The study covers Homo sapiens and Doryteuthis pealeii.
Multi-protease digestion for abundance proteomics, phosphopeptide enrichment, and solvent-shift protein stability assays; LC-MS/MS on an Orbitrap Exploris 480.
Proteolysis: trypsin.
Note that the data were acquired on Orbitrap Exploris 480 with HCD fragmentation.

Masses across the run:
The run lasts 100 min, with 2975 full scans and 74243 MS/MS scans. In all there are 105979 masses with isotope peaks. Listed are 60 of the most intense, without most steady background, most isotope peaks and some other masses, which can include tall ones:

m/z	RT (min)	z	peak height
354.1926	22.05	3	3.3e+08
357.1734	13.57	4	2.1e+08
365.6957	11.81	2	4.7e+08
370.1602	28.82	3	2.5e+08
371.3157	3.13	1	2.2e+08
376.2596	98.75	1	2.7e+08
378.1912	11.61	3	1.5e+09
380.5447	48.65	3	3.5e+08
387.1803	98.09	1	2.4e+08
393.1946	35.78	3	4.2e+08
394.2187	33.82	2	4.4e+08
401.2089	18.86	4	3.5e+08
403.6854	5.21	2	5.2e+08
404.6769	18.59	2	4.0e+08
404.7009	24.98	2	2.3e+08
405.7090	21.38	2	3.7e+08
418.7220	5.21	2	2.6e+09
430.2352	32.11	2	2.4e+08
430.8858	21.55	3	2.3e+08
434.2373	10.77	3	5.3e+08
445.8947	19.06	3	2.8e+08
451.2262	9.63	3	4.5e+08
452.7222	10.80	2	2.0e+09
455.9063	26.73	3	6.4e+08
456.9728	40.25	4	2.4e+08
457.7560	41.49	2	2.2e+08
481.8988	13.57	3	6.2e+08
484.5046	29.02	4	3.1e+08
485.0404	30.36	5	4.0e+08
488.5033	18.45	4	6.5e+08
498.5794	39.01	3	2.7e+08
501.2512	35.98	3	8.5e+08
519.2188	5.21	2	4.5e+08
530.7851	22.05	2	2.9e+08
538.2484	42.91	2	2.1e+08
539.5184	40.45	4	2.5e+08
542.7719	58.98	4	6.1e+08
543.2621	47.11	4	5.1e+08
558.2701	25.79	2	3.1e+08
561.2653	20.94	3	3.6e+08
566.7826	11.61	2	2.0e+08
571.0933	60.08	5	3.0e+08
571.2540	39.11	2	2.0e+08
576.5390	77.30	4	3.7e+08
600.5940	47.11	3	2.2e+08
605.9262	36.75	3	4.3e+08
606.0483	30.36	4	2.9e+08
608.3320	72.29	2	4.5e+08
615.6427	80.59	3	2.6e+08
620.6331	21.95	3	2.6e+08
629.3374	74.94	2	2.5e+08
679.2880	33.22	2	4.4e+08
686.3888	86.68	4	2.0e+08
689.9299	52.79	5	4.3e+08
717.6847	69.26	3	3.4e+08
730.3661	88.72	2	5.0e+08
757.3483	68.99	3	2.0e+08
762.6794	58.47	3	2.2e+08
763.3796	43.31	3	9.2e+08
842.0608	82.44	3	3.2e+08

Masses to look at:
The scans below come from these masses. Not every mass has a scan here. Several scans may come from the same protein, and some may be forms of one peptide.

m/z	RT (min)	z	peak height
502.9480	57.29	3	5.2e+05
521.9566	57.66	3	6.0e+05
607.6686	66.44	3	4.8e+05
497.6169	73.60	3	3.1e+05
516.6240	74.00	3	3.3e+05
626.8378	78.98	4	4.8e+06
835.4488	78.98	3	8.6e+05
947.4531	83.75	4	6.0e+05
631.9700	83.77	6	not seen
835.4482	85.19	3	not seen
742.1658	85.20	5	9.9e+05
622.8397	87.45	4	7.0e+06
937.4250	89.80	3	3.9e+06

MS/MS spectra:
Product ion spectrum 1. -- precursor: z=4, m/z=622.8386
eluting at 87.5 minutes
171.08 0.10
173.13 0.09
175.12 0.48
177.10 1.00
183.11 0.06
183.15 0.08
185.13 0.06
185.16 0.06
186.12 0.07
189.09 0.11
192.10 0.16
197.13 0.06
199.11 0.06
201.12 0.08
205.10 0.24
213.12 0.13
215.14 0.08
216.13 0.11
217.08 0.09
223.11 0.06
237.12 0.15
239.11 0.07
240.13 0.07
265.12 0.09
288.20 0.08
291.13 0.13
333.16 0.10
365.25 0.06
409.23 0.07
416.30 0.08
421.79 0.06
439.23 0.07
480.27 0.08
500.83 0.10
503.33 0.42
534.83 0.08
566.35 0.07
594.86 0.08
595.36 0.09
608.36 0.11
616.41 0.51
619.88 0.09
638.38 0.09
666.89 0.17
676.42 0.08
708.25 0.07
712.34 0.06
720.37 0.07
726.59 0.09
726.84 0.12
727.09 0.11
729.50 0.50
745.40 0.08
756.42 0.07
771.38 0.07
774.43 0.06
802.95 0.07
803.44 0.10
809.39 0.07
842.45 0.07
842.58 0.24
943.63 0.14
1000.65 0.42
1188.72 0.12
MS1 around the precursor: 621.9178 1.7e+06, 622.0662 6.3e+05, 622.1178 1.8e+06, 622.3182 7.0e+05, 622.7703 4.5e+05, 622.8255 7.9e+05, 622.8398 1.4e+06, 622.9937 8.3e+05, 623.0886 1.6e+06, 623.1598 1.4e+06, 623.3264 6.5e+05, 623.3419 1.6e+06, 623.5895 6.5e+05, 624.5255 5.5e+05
Candidate: GFQLTHSLGGGTGSGMGTLLISKIR [50%]; alternatively GFQLTHSLGGGTGSGMGTLLLSKIR [50%]
Assignments, taking the likeliest candidate:
171.08 0.10 "?"
173.13 0.09 "SL-CO internal"
175.12 0.48 "y1"
177.10 1.00 "a2"
183.11 0.06 "SL-H2O internal"
183.15 0.08 "?"
185.13 0.06 "?"
185.16 0.06 "?"
186.12 0.07 "?"
189.09 0.11 "?"
192.10 0.16 "?"
197.13 0.06 "LT-H2O internal"
199.11 0.06 "?"
201.12 0.08 "SL internal"
205.10 0.24 "b2"
213.12 0.13 "?"
215.14 0.08 "LT internal"
216.13 0.11 "SK internal"
217.08 0.09 "?"
223.11 0.06 "?"
237.12 0.15 "?"
239.11 0.07 "TH internal"
240.13 0.07 "?"
265.12 0.09 "?"
288.20 0.08 "y2"
291.13 0.13 "?"
333.16 0.10 "b3"
365.25 0.06 "y6 2+"
409.23 0.07 "?"
416.30 0.08 "y3"
421.79 0.06 "y7 2+"
439.23 0.07 "LTHS internal"
480.27 0.08 "?"
500.83 0.10 "y9 2+"
503.33 0.42 "y4"
534.83 0.08 "?"
566.35 0.07 "y10 2+"
594.86 0.08 "y11 2+"
595.36 0.09 "y11 2+ isotope"
608.36 0.11 "?"
616.41 0.51 "y5"
619.88 0.09 "?"
638.38 0.09 "y12 2+"
666.89 0.17 "y13 2+"
676.42 0.08 "?"
708.25 0.07 "?"
712.34 0.06 "?"
720.37 0.07 "?"
726.59 0.09 "?"
726.84 0.12 "?"
727.09 0.11 "?"
729.50 0.50 "y6"
745.40 0.08 "?"
756.42 0.07 "?"
771.38 0.07 "b7"
774.43 0.06 "y16 2+"
802.95 0.07 "y17 2+"
803.44 0.10 "y17 2+ isotope"
809.39 0.07 "?"
842.45 0.07 "?"
842.58 0.24 "y7"
943.63 0.14 "y8"
1000.65 0.42 "y9"
1188.72 0.12 "y11"

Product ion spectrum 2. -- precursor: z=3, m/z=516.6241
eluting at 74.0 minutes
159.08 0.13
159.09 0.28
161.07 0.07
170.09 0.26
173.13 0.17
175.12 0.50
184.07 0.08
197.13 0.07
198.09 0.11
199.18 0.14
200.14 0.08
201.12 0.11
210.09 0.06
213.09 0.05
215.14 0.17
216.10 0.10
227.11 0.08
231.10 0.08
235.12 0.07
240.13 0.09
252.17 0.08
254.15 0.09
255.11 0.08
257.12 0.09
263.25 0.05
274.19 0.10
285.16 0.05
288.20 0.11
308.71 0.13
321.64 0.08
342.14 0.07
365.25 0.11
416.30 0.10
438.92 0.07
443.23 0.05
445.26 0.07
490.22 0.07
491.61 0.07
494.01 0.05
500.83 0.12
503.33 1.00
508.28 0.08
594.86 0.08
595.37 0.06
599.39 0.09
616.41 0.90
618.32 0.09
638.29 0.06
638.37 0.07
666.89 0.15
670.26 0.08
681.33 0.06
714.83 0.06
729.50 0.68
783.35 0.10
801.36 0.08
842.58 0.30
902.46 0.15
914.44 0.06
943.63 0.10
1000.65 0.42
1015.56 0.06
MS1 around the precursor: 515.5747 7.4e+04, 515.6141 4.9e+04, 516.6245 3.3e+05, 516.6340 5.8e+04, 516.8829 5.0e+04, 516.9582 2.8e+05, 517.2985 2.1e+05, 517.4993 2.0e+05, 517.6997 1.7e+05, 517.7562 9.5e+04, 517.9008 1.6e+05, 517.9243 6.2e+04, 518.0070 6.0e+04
Candidate: GGTGSGMGTLLISKIR [50%]; alternatively GGTGSGMGTLLLSKIR [50%]
Assignments, taking the likeliest candidate:
159.08 0.13 "GT internal"
159.09 0.28 "?"
161.07 0.07 "?"
170.09 0.26 "?"
173.13 0.17 "IS-CO internal"
175.12 0.50 "y1"
184.07 0.08 "?"
197.13 0.07 "TL-H2O internal"
198.09 0.11 "b3-H2O"
199.18 0.14 "?"
200.14 0.08 "y3-NH3 2+"
201.12 0.11 "IS internal"
210.09 0.06 "?"
213.09 0.05 "?"
215.14 0.17 "TL internal"
216.10 0.10 "b3"
227.11 0.08 "?"
231.10 0.08 "?"
235.12 0.07 "?"
240.13 0.09 "?"
252.17 0.08 "y4 2+"
254.15 0.09 "?"
255.11 0.08 "b4-H2O"
257.12 0.09 "?"
263.25 0.05 "?"
274.19 0.10 "?"
285.16 0.05 "?"
288.20 0.11 "y2"
308.71 0.13 "y5 2+"
321.64 0.08 "?"
342.14 0.07 "b5-H2O"
365.25 0.11 "y6 2+"
416.30 0.10 "y3"
438.92 0.07 "?"
443.23 0.05 "?"
445.26 0.07 "?"
490.22 0.07 "?"
491.61 0.07 "?"
494.01 0.05 "?"
500.83 0.12 "y9 2+"
503.33 1.00 "y4"
508.28 0.08 "?"
594.86 0.08 "y11 2+"
595.37 0.06 "?"
599.39 0.09 "y5-NH3"
616.41 0.90 "y5"
618.32 0.09 "?"
638.29 0.06 "?"
638.37 0.07 "y12 2+"
666.89 0.15 "y13 2+"
670.26 0.08 "?"
681.33 0.06 "?"
714.83 0.06 "?"
729.50 0.68 "y6"
783.35 0.10 "?"
801.36 0.08 "b10-H2O"
842.58 0.30 "y7"
902.46 0.15 "?"
914.44 0.06 "b11-H2O"
943.63 0.10 "y8"
1000.65 0.42 "y9"
1015.56 0.06 "?"

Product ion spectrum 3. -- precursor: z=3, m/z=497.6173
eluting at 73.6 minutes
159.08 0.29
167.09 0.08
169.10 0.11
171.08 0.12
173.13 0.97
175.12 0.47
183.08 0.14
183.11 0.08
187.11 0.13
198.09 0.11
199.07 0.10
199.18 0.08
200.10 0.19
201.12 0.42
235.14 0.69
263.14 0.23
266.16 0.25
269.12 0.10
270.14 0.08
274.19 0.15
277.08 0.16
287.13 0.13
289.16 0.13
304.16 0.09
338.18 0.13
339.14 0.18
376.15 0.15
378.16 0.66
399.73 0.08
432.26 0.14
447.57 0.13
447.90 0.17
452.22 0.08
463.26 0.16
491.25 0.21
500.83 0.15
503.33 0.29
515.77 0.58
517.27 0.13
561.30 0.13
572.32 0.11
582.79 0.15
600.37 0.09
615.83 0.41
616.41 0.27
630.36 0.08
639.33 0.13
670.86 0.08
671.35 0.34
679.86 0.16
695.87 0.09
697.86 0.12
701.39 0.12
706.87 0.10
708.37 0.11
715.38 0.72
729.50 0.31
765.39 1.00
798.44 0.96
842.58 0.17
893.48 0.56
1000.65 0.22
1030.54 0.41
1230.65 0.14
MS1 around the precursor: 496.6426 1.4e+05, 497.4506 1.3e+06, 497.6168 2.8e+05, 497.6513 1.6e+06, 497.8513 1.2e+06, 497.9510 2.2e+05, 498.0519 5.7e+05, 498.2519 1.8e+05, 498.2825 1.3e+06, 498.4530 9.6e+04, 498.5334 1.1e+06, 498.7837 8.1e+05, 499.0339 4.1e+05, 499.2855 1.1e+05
Candidate: GTGSGMGTLLISKIR [45%]; alternatively GTGSGMGTLLLSKIR [45%]
Assignments, taking the likeliest candidate:
159.08 0.29 "b2"
167.09 0.08 "?"
169.10 0.11 "?"
171.08 0.12 "?"
173.13 0.97 "?"
175.12 0.47 "y1"
183.08 0.14 "?"
183.11 0.08 "?"
187.11 0.13 "?"
198.09 0.11 "b3-H2O"
199.07 0.10 "?"
199.18 0.08 "?"
200.10 0.19 "?"
201.12 0.42 "?"
235.14 0.69 "?"
263.14 0.23 "?"
266.16 0.25 "?"
269.12 0.10 "?"
270.14 0.08 "?"
274.19 0.15 "?"
277.08 0.16 "?"
287.13 0.13 "?"
289.16 0.13 "?"
304.16 0.09 "?"
338.18 0.13 "?"
339.14 0.18 "?"
376.15 0.15 "?"
378.16 0.66 "?"
399.73 0.08 "?"
432.26 0.14 "?"
447.57 0.13 "?"
447.90 0.17 "?"
452.22 0.08 "?"
463.26 0.16 "?"
491.25 0.21 "?"
500.83 0.15 "y9 2+"
503.33 0.29 "y4"
515.77 0.58 "?"
517.27 0.13 "?"
561.30 0.13 "?"
572.32 0.11 "?"
582.79 0.15 "?"
600.37 0.09 "?"
615.83 0.41 "?"
616.41 0.27 "y5"
630.36 0.08 "?"
639.33 0.13 "?"
670.86 0.08 "?"
671.35 0.34 "?"
679.86 0.16 "?"
695.87 0.09 "?"
697.86 0.12 "?"
701.39 0.12 "?"
706.87 0.10 "?"
708.37 0.11 "?"
715.38 0.72 "?"
729.50 0.31 "y6"
765.39 1.00 "?"
798.44 0.96 "?"
842.58 0.17 "y7"
893.48 0.56 "?"
1000.65 0.22 "y9"
1030.54 0.41 "?"
1230.65 0.14 "?"

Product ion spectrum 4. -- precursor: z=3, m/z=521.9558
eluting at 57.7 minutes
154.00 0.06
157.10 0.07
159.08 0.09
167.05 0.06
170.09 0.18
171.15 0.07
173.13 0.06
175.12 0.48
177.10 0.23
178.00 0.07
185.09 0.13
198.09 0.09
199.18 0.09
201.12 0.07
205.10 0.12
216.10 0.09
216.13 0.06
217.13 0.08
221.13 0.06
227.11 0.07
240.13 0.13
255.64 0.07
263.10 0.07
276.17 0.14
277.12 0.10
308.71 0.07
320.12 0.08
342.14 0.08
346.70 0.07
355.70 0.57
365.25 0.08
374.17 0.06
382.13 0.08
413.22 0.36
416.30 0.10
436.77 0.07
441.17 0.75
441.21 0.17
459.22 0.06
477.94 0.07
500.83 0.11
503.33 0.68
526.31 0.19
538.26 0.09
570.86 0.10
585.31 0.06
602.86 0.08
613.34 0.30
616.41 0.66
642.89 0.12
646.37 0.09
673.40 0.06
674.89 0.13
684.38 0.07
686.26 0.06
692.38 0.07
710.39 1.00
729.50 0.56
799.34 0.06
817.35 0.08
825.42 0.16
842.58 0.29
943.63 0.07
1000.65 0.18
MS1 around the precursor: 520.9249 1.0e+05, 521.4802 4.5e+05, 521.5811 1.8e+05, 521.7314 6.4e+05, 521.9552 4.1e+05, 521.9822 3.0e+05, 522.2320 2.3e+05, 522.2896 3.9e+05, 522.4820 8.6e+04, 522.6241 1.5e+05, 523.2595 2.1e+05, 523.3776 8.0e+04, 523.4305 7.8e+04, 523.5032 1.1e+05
Candidate: GGTGSGM(ox)GTLLISKIR [50%]; alternatively GGTGSGM(ox)GTLLLSKIR [50%]
Assignments, taking the likeliest candidate:
154.00 0.06 "?"
157.10 0.07 "?"
159.08 0.09 "?"
167.05 0.06 "?"
170.09 0.18 "?"
171.15 0.07 "?"
173.13 0.06 "?"
175.12 0.48 "y1"
177.10 0.23 "?"
178.00 0.07 "?"
185.09 0.13 "?"
198.09 0.09 "b3-H2O"
199.18 0.09 "?"
201.12 0.07 "?"
205.10 0.12 "?"
216.10 0.09 "b3"
216.13 0.06 "?"
217.13 0.08 "?"
221.13 0.06 "?"
227.11 0.07 "?"
240.13 0.13 "?"
255.64 0.07 "?"
263.10 0.07 "?"
276.17 0.14 "?"
277.12 0.10 "?"
308.71 0.07 "y5 2+"
320.12 0.08 "?"
342.14 0.08 "b5-H2O"
346.70 0.07 "?"
355.70 0.57 "?"
365.25 0.08 "y6 2+"
374.17 0.06 "?"
382.13 0.08 "?"
413.22 0.36 "?"
416.30 0.10 "y3"
436.77 0.07 "?"
441.17 0.75 "?"
441.21 0.17 "?"
459.22 0.06 "?"
477.94 0.07 "?"
500.83 0.11 "y9 2+"
503.33 0.68 "y4"
526.31 0.19 "?"
538.26 0.09 "?"
570.86 0.10 "y11-CH4SO 2+"
585.31 0.06 "?"
602.86 0.08 "y11 2+"
613.34 0.30 "?"
616.41 0.66 "y5"
642.89 0.12 "y13-CH4SO 2+"
646.37 0.09 "y12 2+"
673.40 0.06 "?"
674.89 0.13 "y13 2+"
684.38 0.07 "?"
686.26 0.06 "?"
692.38 0.07 "?"
710.39 1.00 "?"
729.50 0.56 "y6"
799.34 0.06 "?"
817.35 0.08 "b10-H2O"
825.42 0.16 "?"
842.58 0.29 "y7"
943.63 0.07 "y8"
1000.65 0.18 "y9"

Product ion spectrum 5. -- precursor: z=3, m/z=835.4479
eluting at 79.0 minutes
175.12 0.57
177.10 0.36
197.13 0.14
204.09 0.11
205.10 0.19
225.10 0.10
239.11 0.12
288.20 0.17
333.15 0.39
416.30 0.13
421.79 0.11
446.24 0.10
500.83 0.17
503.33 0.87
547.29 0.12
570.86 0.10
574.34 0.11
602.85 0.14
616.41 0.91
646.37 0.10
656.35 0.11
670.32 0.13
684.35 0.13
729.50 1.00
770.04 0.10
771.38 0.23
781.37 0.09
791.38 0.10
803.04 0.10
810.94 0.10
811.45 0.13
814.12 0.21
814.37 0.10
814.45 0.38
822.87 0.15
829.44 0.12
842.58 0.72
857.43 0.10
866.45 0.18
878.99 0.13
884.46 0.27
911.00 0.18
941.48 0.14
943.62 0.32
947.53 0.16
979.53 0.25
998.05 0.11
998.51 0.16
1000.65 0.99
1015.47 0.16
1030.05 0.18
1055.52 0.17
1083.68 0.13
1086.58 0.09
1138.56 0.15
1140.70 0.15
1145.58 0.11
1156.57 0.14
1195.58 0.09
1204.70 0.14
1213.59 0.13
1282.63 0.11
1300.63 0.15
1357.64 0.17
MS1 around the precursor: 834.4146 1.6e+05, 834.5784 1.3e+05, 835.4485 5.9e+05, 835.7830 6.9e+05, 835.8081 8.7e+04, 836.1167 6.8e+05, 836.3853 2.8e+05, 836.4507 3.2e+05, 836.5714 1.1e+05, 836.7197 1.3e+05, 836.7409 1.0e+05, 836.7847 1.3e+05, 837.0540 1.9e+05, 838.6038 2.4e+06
Candidate: GFQLTHSLGGGTGSGM(ox)GTLLISKIR [50%]; alternatively GFQLTHSLGGGTGSGM(ox)GTLLLSKIR [50%]
Assignments, taking the likeliest candidate:
175.12 0.57 "y1"
177.10 0.36 "a2"
197.13 0.14 "?"
204.09 0.11 "?"
205.10 0.19 "b2"
225.10 0.10 "HS internal"
239.11 0.12 "TH internal"
288.20 0.17 "y2"
333.15 0.39 "b3"
416.30 0.13 "y3"
421.79 0.11 "y7 2+"
446.24 0.10 "b4"
500.83 0.17 "y9 2+"
503.33 0.87 "y4"
547.29 0.12 "b5"
570.86 0.10 "y11-CH4SO 2+"
574.34 0.11 "y10 2+"
602.85 0.14 "y11 2+"
616.41 0.91 "y5"
646.37 0.10 "y12 2+"
656.35 0.11 "a6"
670.32 0.13 "b15-H2O 2+"
684.35 0.13 "b6"
729.50 1.00 "y6"
770.04 0.10 "?"
771.38 0.23 "b7"
781.37 0.09 "?"
791.38 0.10 "?"
803.04 0.10 "?"
810.94 0.10 "y17 2+"
811.45 0.13 "y17 2+ isotope"
814.12 0.21 "parent-CH4SO 3+"
814.37 0.10 "?"
814.45 0.38 "parent-CH4SO 3+ isotope"
822.87 0.15 "b18-H2O 2+"
829.44 0.12 "parent-H2O 3+"
842.58 0.72 "y7"
857.43 0.10 "?"
866.45 0.18 "b8-H2O"
878.99 0.13 "y19-CH4SO 2+"
884.46 0.27 "b8"
911.00 0.18 "y19 2+"
941.48 0.14 "b9"
943.62 0.32 "y8"
947.53 0.16 "y20-CH4SO 2+"
979.53 0.25 "y20 2+"
998.05 0.11 "y21-CH4SO 2+"
998.51 0.16 "b10"
1000.65 0.99 "y9"
1015.47 0.16 "?"
1030.05 0.18 "y21 2+"
1055.52 0.17 "b11"
1083.68 0.13 "y10-CH4SO"
1086.58 0.09 "y22 2+"
1138.56 0.15 "b12-H2O"
1140.70 0.15 "?"
1145.58 0.11 "?"
1156.57 0.14 "b12"
1195.58 0.09 "b13-H2O"
1204.70 0.14 "y11"
1213.59 0.13 "b13"
1282.63 0.11 "?"
1300.63 0.15 "b14"
1357.64 0.17 "b15"

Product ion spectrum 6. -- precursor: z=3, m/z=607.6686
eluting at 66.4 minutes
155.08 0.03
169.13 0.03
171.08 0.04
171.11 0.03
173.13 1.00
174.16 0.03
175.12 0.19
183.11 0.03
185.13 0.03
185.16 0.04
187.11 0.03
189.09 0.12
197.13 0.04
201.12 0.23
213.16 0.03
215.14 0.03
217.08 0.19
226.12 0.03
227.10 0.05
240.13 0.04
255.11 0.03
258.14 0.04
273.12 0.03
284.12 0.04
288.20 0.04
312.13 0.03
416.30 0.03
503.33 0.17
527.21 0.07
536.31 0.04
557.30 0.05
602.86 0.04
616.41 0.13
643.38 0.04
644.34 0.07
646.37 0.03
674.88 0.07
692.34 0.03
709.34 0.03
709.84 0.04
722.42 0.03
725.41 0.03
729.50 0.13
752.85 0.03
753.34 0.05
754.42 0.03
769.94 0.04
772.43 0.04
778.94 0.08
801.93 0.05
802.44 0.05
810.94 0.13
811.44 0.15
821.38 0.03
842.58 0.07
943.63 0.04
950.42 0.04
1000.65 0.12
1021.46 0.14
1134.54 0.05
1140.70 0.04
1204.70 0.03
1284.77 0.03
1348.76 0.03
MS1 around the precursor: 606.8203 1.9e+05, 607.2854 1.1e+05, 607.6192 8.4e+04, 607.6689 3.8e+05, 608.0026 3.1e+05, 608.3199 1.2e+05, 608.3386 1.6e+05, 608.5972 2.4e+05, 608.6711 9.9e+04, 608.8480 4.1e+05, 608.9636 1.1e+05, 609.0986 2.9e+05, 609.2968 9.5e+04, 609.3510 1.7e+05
Candidate: SLGGGTGSGM(ox)GTLLISKIR [50%]; alternatively SLGGGTGSGM(ox)GTLLLSKIR [50%]
Assignments, taking the likeliest candidate:
155.08 0.03 "?"
169.13 0.03 "?"
171.08 0.04 "?"
171.11 0.03 "LG internal"
173.13 1.00 "a2"
174.16 0.03 "?"
175.12 0.19 "y1"
183.11 0.03 "b2-H2O"
185.13 0.03 "?"
185.16 0.04 "?"
187.11 0.03 "?"
189.09 0.12 "?"
197.13 0.04 "TL-H2O internal"
201.12 0.23 "b2"
213.16 0.03 "?"
215.14 0.03 "TL internal"
217.08 0.19 "?"
226.12 0.03 "?"
227.10 0.05 "?"
240.13 0.04 "b3-H2O"
255.11 0.03 "?"
258.14 0.04 "b3"
273.12 0.03 "GGGT internal"
284.12 0.04 "?"
288.20 0.04 "y2"
312.13 0.03 "?"
416.30 0.03 "y3"
503.33 0.17 "y4"
527.21 0.07 "?"
536.31 0.04 "?"
557.30 0.05 "?"
602.86 0.04 "y11 2+"
616.41 0.13 "y5"
643.38 0.04 "?"
644.34 0.07 "?"
646.37 0.03 "y12 2+"
674.88 0.07 "y13 2+"
692.34 0.03 "?"
709.34 0.03 "?"
709.84 0.04 "?"
722.42 0.03 "?"
725.41 0.03 "y14 2+"
729.50 0.13 "y6"
752.85 0.03 "?"
753.34 0.05 "?"
754.42 0.03 "?"
769.94 0.04 "?"
772.43 0.04 "?"
778.94 0.08 "y17-CH4SO 2+"
801.93 0.05 "y17-H2O 2+"
802.44 0.05 "y17-H2O 2+ isotope"
810.94 0.13 "y17 2+"
811.44 0.15 "y17 2+ isotope"
821.38 0.03 "?"
842.58 0.07 "y7"
943.63 0.04 "y8"
950.42 0.04 "?"
1000.65 0.12 "y9"
1021.46 0.14 "?"
1134.54 0.05 "?"
1140.70 0.04 "y11-CH4SO"
1204.70 0.03 "y11"
1284.77 0.03 "y13-CH4SO"
1348.76 0.03 "y13"

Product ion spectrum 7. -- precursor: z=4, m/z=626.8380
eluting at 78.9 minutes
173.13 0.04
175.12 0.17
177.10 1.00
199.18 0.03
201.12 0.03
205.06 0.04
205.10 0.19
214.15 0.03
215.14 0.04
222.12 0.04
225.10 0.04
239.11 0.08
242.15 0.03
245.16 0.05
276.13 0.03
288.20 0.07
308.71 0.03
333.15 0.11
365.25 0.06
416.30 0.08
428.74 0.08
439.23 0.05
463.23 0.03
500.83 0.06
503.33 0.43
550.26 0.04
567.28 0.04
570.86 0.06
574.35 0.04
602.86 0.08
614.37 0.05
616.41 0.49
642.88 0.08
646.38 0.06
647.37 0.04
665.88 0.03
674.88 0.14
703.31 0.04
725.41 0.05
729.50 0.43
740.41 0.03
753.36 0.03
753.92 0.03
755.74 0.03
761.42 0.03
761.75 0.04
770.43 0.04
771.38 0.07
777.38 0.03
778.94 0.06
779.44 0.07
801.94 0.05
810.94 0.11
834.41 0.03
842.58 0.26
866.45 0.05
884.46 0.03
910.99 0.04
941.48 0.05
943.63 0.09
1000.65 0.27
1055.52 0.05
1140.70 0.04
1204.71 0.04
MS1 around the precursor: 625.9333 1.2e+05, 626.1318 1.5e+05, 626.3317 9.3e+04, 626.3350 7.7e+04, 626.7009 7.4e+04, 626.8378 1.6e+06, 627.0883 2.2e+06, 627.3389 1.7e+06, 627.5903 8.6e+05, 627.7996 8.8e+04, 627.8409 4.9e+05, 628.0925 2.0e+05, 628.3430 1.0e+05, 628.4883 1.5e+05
Candidate: GFQLTHSLGGGTGSGM(ox)GTLLISKIR [50%]; alternatively GFQLTHSLGGGTGSGM(ox)GTLLLSKIR [50%]
Assignments, taking the likeliest candidate:
173.13 0.04 "SL-CO internal"
175.12 0.17 "y1"
177.10 1.00 "a2"
199.18 0.03 "?"
201.12 0.03 "SL internal"
205.06 0.04 "GM(ox) internal"
205.10 0.19 "b2"
214.15 0.03 "QL-CO internal"
215.14 0.04 "LT internal"
222.12 0.04 "?"
225.10 0.04 "HS internal"
239.11 0.08 "TH internal"
242.15 0.03 "QL internal"
245.16 0.05 "?"
276.13 0.03 "FQ internal"
288.20 0.07 "y2"
308.71 0.03 "y5 2+"
333.15 0.11 "b3"
365.25 0.06 "y6 2+"
416.30 0.08 "y3"
428.74 0.08 "?"
439.23 0.05 "LTHS internal"
463.23 0.03 "?"
500.83 0.06 "y9 2+"
503.33 0.43 "y4"
550.26 0.04 "?"
567.28 0.04 "?"
570.86 0.06 "y11-CH4SO 2+"
574.35 0.04 "y10 2+"
602.86 0.08 "y11 2+"
614.37 0.05 "y12-CH4SO 2+"
616.41 0.49 "y5"
642.88 0.08 "y13-CH4SO 2+"
646.38 0.06 "y12 2+"
647.37 0.04 "?"
665.88 0.03 "y13-H2O 2+"
674.88 0.14 "y13 2+"
703.31 0.04 "?"
725.41 0.05 "y14 2+"
729.50 0.43 "y6"
740.41 0.03 "?"
753.36 0.03 "b7-H2O"
753.92 0.03 "y15 2+"
755.74 0.03 "?"
761.42 0.03 "?"
761.75 0.04 "?"
770.43 0.04 "?"
771.38 0.07 "b7"
777.38 0.03 "?"
778.94 0.06 "y17-CH4SO 2+"
779.44 0.07 "y17-CH4SO 2+ isotope"
801.94 0.05 "y17-H2O 2+"
810.94 0.11 "y17 2+"
834.41 0.03 "?"
842.58 0.26 "y7"
866.45 0.05 "b8-H2O"
884.46 0.03 "b8"
910.99 0.04 "y19 2+"
941.48 0.05 "b9"
943.63 0.09 "y8"
1000.65 0.27 "y9"
1055.52 0.05 "b11"
1140.70 0.04 "y11-CH4SO"
1204.71 0.04 "y11"

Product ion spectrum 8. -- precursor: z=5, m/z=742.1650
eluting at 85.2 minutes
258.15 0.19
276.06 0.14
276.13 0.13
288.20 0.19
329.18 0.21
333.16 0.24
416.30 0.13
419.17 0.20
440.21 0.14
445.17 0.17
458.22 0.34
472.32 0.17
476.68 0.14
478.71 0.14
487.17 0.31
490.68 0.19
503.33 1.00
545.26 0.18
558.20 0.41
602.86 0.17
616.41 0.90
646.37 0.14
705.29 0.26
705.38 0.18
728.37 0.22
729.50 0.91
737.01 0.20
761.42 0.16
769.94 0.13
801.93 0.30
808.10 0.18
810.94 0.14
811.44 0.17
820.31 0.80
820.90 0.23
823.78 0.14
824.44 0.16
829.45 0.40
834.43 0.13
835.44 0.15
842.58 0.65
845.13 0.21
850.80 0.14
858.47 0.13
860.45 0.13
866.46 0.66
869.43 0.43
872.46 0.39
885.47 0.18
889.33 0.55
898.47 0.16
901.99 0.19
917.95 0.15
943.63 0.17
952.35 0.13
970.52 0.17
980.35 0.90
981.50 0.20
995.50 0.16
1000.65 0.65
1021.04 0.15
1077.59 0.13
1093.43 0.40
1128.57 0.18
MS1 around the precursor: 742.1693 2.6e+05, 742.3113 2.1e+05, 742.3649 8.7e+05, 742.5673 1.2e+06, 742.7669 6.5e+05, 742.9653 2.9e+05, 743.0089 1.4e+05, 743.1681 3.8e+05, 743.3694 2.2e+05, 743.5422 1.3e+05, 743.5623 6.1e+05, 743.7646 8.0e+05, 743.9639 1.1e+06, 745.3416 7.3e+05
Candidate: KEAESC(cam)DC(cam)LQGFQLTHSLGGGT(-h2o)GSGM(ox)GTLLISKIR [35%]; alternatively KEAESC(cam)DC(cam)LQGFQLTHSLGGGT(-h2o)GSGM(ox)GTLLLSKIR [35%]; alternatively KEAESC(cam)DC(cam)LQGFQLTHSLGGGTGS(-h2o)GM(ox)GTLLISKIR [5%]; alternatively KEAESC(cam)DC(cam)LQGFQLTHS(-h2o)LGGGTGSGM(ox)GTLLISKIR [5%]
Assignments, taking the likeliest candidate:
258.15 0.19 "b2"
276.06 0.14 "C(cam)D internal"
276.13 0.13 "FQ internal"
288.20 0.19 "y2"
329.18 0.21 "b3"
333.16 0.24 "QGF internal"
416.30 0.13 "y3"
419.17 0.20 "?"
440.21 0.14 "b4-H2O"
445.17 0.17 "?"
458.22 0.34 "b4"
472.32 0.17 "y8 2+"
476.68 0.14 "?"
478.71 0.14 "?"
487.17 0.31 "?"
490.68 0.19 "b8 2+"
503.33 1.00 "y4"
545.26 0.18 "b5"
558.20 0.41 "?"
602.86 0.17 "y11 2+"
616.41 0.90 "y5"
646.37 0.14 "y12 2+"
705.29 0.26 "b6"
705.38 0.18 "?"
728.37 0.22 "?"
729.50 0.91 "y6"
737.01 0.20 "?"
761.42 0.16 "y23 3+"
769.94 0.13 "y17-CH4SO 2+"
801.93 0.30 "y17 2+"
808.10 0.18 "?"
810.94 0.14 "?"
811.44 0.17 "?"
820.31 0.80 "b7"
820.90 0.23 "?"
823.78 0.14 "?"
824.44 0.16 "?"
829.45 0.40 "y25 3+"
834.43 0.13 "?"
835.44 0.15 "?"
842.58 0.65 "y7"
845.13 0.21 "?"
850.80 0.14 "?"
858.47 0.13 "y18 2+"
860.45 0.13 "?"
866.46 0.66 "?"
869.43 0.43 "?"
872.46 0.39 "?"
885.47 0.18 "?"
889.33 0.55 "?"
898.47 0.16 "?"
901.99 0.19 "y19 2+"
917.95 0.15 "?"
943.63 0.17 "y8"
952.35 0.13 "a8"
970.52 0.17 "y20 2+"
980.35 0.90 "b8"
981.50 0.20 "?"
995.50 0.16 "?"
1000.65 0.65 "y9"
1021.04 0.15 "y21 2+"
1077.59 0.13 "y22 2+"
1093.43 0.40 "b9"
1128.57 0.18 "?"

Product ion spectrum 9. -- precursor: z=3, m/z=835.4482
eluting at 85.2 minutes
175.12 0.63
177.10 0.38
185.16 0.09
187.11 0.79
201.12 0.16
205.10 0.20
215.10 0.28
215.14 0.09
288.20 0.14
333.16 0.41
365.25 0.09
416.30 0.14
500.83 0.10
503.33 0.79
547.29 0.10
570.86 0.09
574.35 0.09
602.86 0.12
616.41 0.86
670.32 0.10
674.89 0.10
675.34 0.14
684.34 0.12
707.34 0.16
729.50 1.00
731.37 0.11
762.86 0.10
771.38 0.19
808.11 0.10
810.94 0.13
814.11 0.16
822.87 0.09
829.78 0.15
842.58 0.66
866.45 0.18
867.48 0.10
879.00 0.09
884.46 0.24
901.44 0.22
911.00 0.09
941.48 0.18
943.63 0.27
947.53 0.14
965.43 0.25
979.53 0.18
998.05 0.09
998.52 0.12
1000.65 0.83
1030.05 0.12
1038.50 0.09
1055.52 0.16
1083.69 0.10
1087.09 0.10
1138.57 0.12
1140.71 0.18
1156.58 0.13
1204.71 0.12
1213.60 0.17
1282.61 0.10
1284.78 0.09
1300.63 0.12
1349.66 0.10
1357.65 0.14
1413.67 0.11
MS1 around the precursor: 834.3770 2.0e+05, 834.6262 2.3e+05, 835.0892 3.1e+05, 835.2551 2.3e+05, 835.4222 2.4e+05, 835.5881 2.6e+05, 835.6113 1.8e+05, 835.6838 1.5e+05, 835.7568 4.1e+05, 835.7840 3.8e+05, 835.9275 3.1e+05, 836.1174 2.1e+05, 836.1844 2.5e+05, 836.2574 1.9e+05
Candidate: GFQLTHSLGGGTGSGM(ox)GTLLISKIR [50%]; alternatively GFQLTHSLGGGTGSGM(ox)GTLLLSKIR [50%]
Assignments, taking the likeliest candidate:
175.12 0.63 "y1"
177.10 0.38 "a2"
185.16 0.09 "?"
187.11 0.79 "?"
201.12 0.16 "SL internal"
205.10 0.20 "b2"
215.10 0.28 "?"
215.14 0.09 "LT internal"
288.20 0.14 "y2"
333.16 0.41 "b3"
365.25 0.09 "y6 2+"
416.30 0.14 "y3"
500.83 0.10 "y9 2+"
503.33 0.79 "y4"
547.29 0.10 "b5"
570.86 0.09 "y11-CH4SO 2+"
574.35 0.09 "y10 2+"
602.86 0.12 "y11 2+"
616.41 0.86 "y5"
670.32 0.10 "b15-H2O 2+"
674.89 0.10 "y13 2+"
675.34 0.14 "?"
684.34 0.12 "b6"
707.34 0.16 "?"
729.50 1.00 "y6"
731.37 0.11 "?"
762.86 0.10 "?"
771.38 0.19 "b7"
808.11 0.10 "?"
810.94 0.13 "y17 2+"
814.11 0.16 "parent-CH4SO 3+"
822.87 0.09 "b18-H2O 2+"
829.78 0.15 "parent-NH3 3+"
842.58 0.66 "y7"
866.45 0.18 "b8-H2O"
867.48 0.10 "y18 2+"
879.00 0.09 "y19-CH4SO 2+"
884.46 0.24 "b8"
901.44 0.22 "?"
911.00 0.09 "y19 2+"
941.48 0.18 "b9"
943.63 0.27 "y8"
947.53 0.14 "y20-CH4SO 2+"
965.43 0.25 "?"
979.53 0.18 "y20 2+"
998.05 0.09 "y21-CH4SO 2+"
998.52 0.12 "?"
1000.65 0.83 "y9"
1030.05 0.12 "y21 2+"
1038.50 0.09 "b11-NH3"
1055.52 0.16 "b11"
1083.69 0.10 "y10-CH4SO"
1087.09 0.10 "?"
1138.57 0.12 "b12-H2O"
1140.71 0.18 "y11-CH4SO"
1156.58 0.13 "b12"
1204.71 0.12 "y11"
1213.60 0.17 "b13"
1282.61 0.10 "b14-H2O"
1284.78 0.09 "?"
1300.63 0.12 "b14"
1349.66 0.10 "?"
1357.65 0.14 "b15"
1413.67 0.11 "?"

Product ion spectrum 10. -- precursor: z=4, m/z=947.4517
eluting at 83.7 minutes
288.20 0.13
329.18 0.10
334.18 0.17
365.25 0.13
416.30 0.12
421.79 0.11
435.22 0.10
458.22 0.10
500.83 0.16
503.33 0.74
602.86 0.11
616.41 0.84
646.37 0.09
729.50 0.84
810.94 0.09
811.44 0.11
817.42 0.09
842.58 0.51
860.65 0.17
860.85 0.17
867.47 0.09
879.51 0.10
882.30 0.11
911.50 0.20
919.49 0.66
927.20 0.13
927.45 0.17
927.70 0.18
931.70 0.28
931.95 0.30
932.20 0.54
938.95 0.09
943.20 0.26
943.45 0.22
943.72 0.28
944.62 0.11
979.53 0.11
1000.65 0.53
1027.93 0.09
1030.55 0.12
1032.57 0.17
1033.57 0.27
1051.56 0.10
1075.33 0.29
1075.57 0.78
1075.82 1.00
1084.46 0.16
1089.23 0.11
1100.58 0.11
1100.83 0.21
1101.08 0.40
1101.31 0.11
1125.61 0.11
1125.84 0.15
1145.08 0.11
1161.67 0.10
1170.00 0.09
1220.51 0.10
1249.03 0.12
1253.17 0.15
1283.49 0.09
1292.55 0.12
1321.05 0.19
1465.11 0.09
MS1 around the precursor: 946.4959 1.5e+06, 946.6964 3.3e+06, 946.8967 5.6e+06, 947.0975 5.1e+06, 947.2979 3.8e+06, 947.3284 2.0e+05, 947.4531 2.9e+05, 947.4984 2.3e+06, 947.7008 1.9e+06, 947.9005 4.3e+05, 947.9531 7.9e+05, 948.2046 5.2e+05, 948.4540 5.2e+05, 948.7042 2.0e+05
Candidate: KEAESC(cys)DC(cam)LQGFQLTHSLGGGTGSGM(ox)GTLLISKIR [20%]; alternatively KEAESC(cys)DC(cam)LQGFQLTHSLGGGTGSGM(ox)GTLLLSKIR [20%]
Assignments, taking the likeliest candidate:
288.20 0.13 "y2"
329.18 0.10 "b3"
334.18 0.17 "?"
365.25 0.13 "y6 2+"
416.30 0.12 "y3"
421.79 0.11 "y7 2+"
435.22 0.10 "?"
458.22 0.10 "b4"
500.83 0.16 "y9 2+"
503.33 0.74 "y4"
602.86 0.11 "y11 2+"
616.41 0.84 "y5"
646.37 0.09 "y12 2+"
729.50 0.84 "y6"
810.94 0.09 "y17 2+"
811.44 0.11 "y17 2+ isotope"
817.42 0.09 "?"
842.58 0.51 "y7"
860.65 0.17 "?"
860.85 0.17 "?"
867.47 0.09 "?"
879.51 0.10 "?"
882.30 0.11 "b7"
911.50 0.20 "?"
919.49 0.66 "?"
927.20 0.13 "?"
927.45 0.17 "?"
927.70 0.18 "?"
931.70 0.28 "?"
931.95 0.30 "?"
932.20 0.54 "?"
938.95 0.09 "?"
943.20 0.26 "parent-NH3 4+"
943.45 0.22 "parent-NH3 4+ isotope"
943.72 0.28 "?"
944.62 0.11 "?"
979.53 0.11 "y20 2+"
1000.65 0.53 "y9"
1027.93 0.09 "?"
1030.55 0.12 "?"
1032.57 0.17 "?"
1033.57 0.27 "?"
1051.56 0.10 "?"
1075.33 0.29 "?"
1075.57 0.78 "?"
1075.82 1.00 "?"
1084.46 0.16 "?"
1089.23 0.11 "?"
1100.58 0.11 "?"
1100.83 0.21 "?"
1101.08 0.40 "?"
1101.31 0.11 "?"
1125.61 0.11 "?"
1125.84 0.15 "?"
1145.08 0.11 "?"
1161.67 0.10 "?"
1170.00 0.09 "?"
1220.51 0.10 "?"
1249.03 0.12 "?"
1253.17 0.15 "?"
1283.49 0.09 "?"
1292.55 0.12 "?"
1321.05 0.19 "?"
1465.11 0.09 "?"

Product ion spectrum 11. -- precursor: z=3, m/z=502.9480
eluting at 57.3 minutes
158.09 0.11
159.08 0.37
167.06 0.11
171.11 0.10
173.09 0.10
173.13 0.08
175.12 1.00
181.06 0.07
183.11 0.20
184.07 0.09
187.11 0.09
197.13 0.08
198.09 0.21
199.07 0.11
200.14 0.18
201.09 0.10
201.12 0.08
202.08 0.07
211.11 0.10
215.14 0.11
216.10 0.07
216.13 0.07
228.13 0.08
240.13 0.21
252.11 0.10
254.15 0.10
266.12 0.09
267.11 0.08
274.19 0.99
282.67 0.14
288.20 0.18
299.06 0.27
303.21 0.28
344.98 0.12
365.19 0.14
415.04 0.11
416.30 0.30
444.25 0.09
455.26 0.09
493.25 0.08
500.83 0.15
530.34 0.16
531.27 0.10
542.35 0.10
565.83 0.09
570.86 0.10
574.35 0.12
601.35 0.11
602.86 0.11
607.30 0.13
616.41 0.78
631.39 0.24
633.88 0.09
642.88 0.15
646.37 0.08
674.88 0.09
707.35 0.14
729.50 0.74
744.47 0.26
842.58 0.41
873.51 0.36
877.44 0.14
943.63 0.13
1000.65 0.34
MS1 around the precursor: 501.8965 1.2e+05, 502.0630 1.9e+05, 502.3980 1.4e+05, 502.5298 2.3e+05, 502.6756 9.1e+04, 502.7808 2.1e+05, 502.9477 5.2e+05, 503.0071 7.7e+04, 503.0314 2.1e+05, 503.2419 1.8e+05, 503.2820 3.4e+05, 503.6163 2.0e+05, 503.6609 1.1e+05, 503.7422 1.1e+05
Candidate: GTGSGM(ox)GTLLISKIR [50%]; alternatively GTGSGM(ox)GTLLLSKIR [50%]
Assignments, taking the likeliest candidate:
158.09 0.11 "y1-NH3"
159.08 0.37 "b2"
167.06 0.11 "?"
171.11 0.10 "?"
173.09 0.10 "?"
173.13 0.08 "IS-CO internal"
175.12 1.00 "y1"
181.06 0.07 "?"
183.11 0.20 "IS-H2O internal"
184.07 0.09 "GSG-H2O internal"
187.11 0.09 "?"
197.13 0.08 "TL-H2O internal"
198.09 0.21 "b3-H2O"
199.07 0.11 "?"
200.14 0.18 "y3-NH3 2+"
201.09 0.10 "?"
201.12 0.08 "IS internal"
202.08 0.07 "GSG internal"
211.11 0.10 "?"
215.14 0.11 "TL internal"
216.10 0.07 "b3"
216.13 0.07 "SK internal"
228.13 0.08 "?"
240.13 0.21 "?"
252.11 0.10 "?"
254.15 0.10 "?"
266.12 0.09 "?"
267.11 0.08 "?"
274.19 0.99 "?"
282.67 0.14 "?"
288.20 0.18 "y2"
299.06 0.27 "?"
303.21 0.28 "?"
344.98 0.12 "?"
365.19 0.14 "?"
415.04 0.11 "?"
416.30 0.30 "y3"
444.25 0.09 "?"
455.26 0.09 "?"
493.25 0.08 "?"
500.83 0.15 "y9 2+"
530.34 0.16 "?"
531.27 0.10 "?"
542.35 0.10 "y10-CH4SO 2+"
565.83 0.09 "y10-NH3 2+"
570.86 0.10 "y11-CH4SO 2+"
574.35 0.12 "y10 2+"
601.35 0.11 "?"
602.86 0.11 "y11 2+"
607.30 0.13 "?"
616.41 0.78 "y5"
631.39 0.24 "?"
633.88 0.09 "?"
642.88 0.15 "y13-CH4SO 2+"
646.37 0.08 "y12 2+"
674.88 0.09 "y13 2+"
707.35 0.14 "?"
729.50 0.74 "y6"
744.47 0.26 "?"
842.58 0.41 "y7"
873.51 0.36 "?"
877.44 0.14 "?"
943.63 0.13 "y8"
1000.65 0.34 "y9"

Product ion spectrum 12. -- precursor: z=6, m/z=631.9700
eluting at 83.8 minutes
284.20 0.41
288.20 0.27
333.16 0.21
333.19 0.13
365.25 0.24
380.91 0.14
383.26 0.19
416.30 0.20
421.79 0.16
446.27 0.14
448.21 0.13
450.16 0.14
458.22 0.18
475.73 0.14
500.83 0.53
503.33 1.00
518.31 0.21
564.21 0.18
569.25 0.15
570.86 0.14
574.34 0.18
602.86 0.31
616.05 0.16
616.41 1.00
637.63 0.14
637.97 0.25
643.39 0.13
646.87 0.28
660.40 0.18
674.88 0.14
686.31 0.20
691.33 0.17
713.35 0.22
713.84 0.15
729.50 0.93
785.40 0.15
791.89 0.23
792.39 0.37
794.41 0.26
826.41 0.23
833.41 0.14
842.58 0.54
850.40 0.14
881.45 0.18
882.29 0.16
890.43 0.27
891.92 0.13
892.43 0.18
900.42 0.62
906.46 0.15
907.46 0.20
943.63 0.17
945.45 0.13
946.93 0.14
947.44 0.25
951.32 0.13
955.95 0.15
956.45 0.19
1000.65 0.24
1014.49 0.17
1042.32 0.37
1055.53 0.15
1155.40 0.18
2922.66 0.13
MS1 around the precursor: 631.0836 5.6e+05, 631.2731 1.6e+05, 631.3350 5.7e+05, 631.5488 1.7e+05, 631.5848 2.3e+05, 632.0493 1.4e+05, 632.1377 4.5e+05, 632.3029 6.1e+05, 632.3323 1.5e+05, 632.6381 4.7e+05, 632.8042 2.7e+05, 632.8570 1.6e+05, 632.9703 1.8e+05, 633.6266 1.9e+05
Candidate: KEAESC(cys)DC(cam)LQGFQLTHSLGGGTGSGM(ox)GTLLISKIR [20%]; alternatively KEAESC(cys)DC(cam)LQGFQLTHSLGGGTGSGM(ox)GTLLLSKIR [20%]
Assignments, taking the likeliest candidate:
284.20 0.41 "?"
288.20 0.27 "y2"
333.16 0.21 "QGF internal"
333.19 0.13 "?"
365.25 0.24 "y6 2+"
380.91 0.14 "?"
383.26 0.19 "?"
416.30 0.20 "y3"
421.79 0.16 "y7 2+"
446.27 0.14 "?"
448.21 0.13 "?"
450.16 0.14 "?"
458.22 0.18 "b4"
475.73 0.14 "?"
500.83 0.53 "y9 2+"
503.33 1.00 "y4"
518.31 0.21 "?"
564.21 0.18 "?"
569.25 0.15 "?"
570.86 0.14 "y11-CH4SO 2+"
574.34 0.18 "y10 2+"
602.86 0.31 "y11 2+"
616.05 0.16 "?"
616.41 1.00 "y5"
637.63 0.14 "?"
637.97 0.25 "?"
643.39 0.13 "?"
646.87 0.28 "?"
660.40 0.18 "?"
674.88 0.14 "y13 2+"
686.31 0.20 "?"
691.33 0.17 "?"
713.35 0.22 "?"
713.84 0.15 "?"
729.50 0.93 "y6"
785.40 0.15 "?"
791.89 0.23 "?"
792.39 0.37 "?"
794.41 0.26 "?"
826.41 0.23 "?"
833.41 0.14 "?"
842.58 0.54 "y7"
850.40 0.14 "?"
881.45 0.18 "?"
882.29 0.16 "b7"
890.43 0.27 "?"
891.92 0.13 "?"
892.43 0.18 "?"
900.42 0.62 "?"
906.46 0.15 "?"
907.46 0.20 "?"
943.63 0.17 "y8"
945.45 0.13 "?"
946.93 0.14 "?"
947.44 0.25 "?"
951.32 0.13 "?"
955.95 0.15 "?"
956.45 0.19 "?"
1000.65 0.24 "y9"
1014.49 0.17 "?"
1042.32 0.37 "b8"
1055.53 0.15 "?"
1155.40 0.18 "b9"
2922.66 0.13 "?"

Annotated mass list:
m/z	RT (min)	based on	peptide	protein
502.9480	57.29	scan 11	GTGSGM(ox)GTLLISKIR (I or L uncertain)	TUBB4B (or a close relative)
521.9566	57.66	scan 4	GGTGSGM(ox)GTLLISKIR (I or L uncertain)	TUBB4B (or a close relative)
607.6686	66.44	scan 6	SLGGGTGSGM(ox)GTLLISKIR (I or L uncertain)	TUBB4B (or a close relative)
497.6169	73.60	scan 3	GTGSGMGTLLISKIR (I or L uncertain)	TUBB4B (or a close relative)
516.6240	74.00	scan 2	GGTGSGMGTLLISKIR (I or L uncertain)	TUBB4B (or a close relative)
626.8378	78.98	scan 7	GFQLTHSLGGGTGSGM(ox)GTLLISKIR (I or L uncertain)	TUBB4B (or a close relative)
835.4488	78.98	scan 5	GFQLTHSLGGGTGSGM(ox)GTLLISKIR (I or L uncertain)	TUBB4B (or a close relative)
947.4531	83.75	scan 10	KEAESC(cys)DC(cam)LQGFQLTHSLGGGTGSGM(ox)GTLLISKIR (only a guess)	TUBB4B (or a close relative), if the peptide is right
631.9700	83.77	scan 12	KEAESC(cys)DC(cam)LQGFQLTHSLGGGTGSGM(ox)GTLLISKIR (only a guess)	TUBB4B (or a close relative), if the peptide is right
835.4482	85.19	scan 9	GFQLTHSLGGGTGSGM(ox)GTLLISKIR (I or L uncertain)	TUBB4B (or a close relative)
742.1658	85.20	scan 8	KEAESC(cam)DC(cam)LQGFQLTHSLGGGT(-h2o)GSGM(ox)GTLLISKIR (site uncertain)	TUBB4B (or a close relative)
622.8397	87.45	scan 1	GFQLTHSLGGGTGSGMGTLLISKIR (I or L uncertain)	TUBB4B (or a close relative)
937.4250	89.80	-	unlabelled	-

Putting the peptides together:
- Scans 1, 2, 3, 4, 5, 6, 7, 8, 9 and 11: 5 peptides of Tubulin beta-4B chain (TUBB4B, P68371, Homo sapiens). These scans cover residues 122-156 of its 445 residues. Each could also come from a close relative. Scans 10 and 12 may belong here too.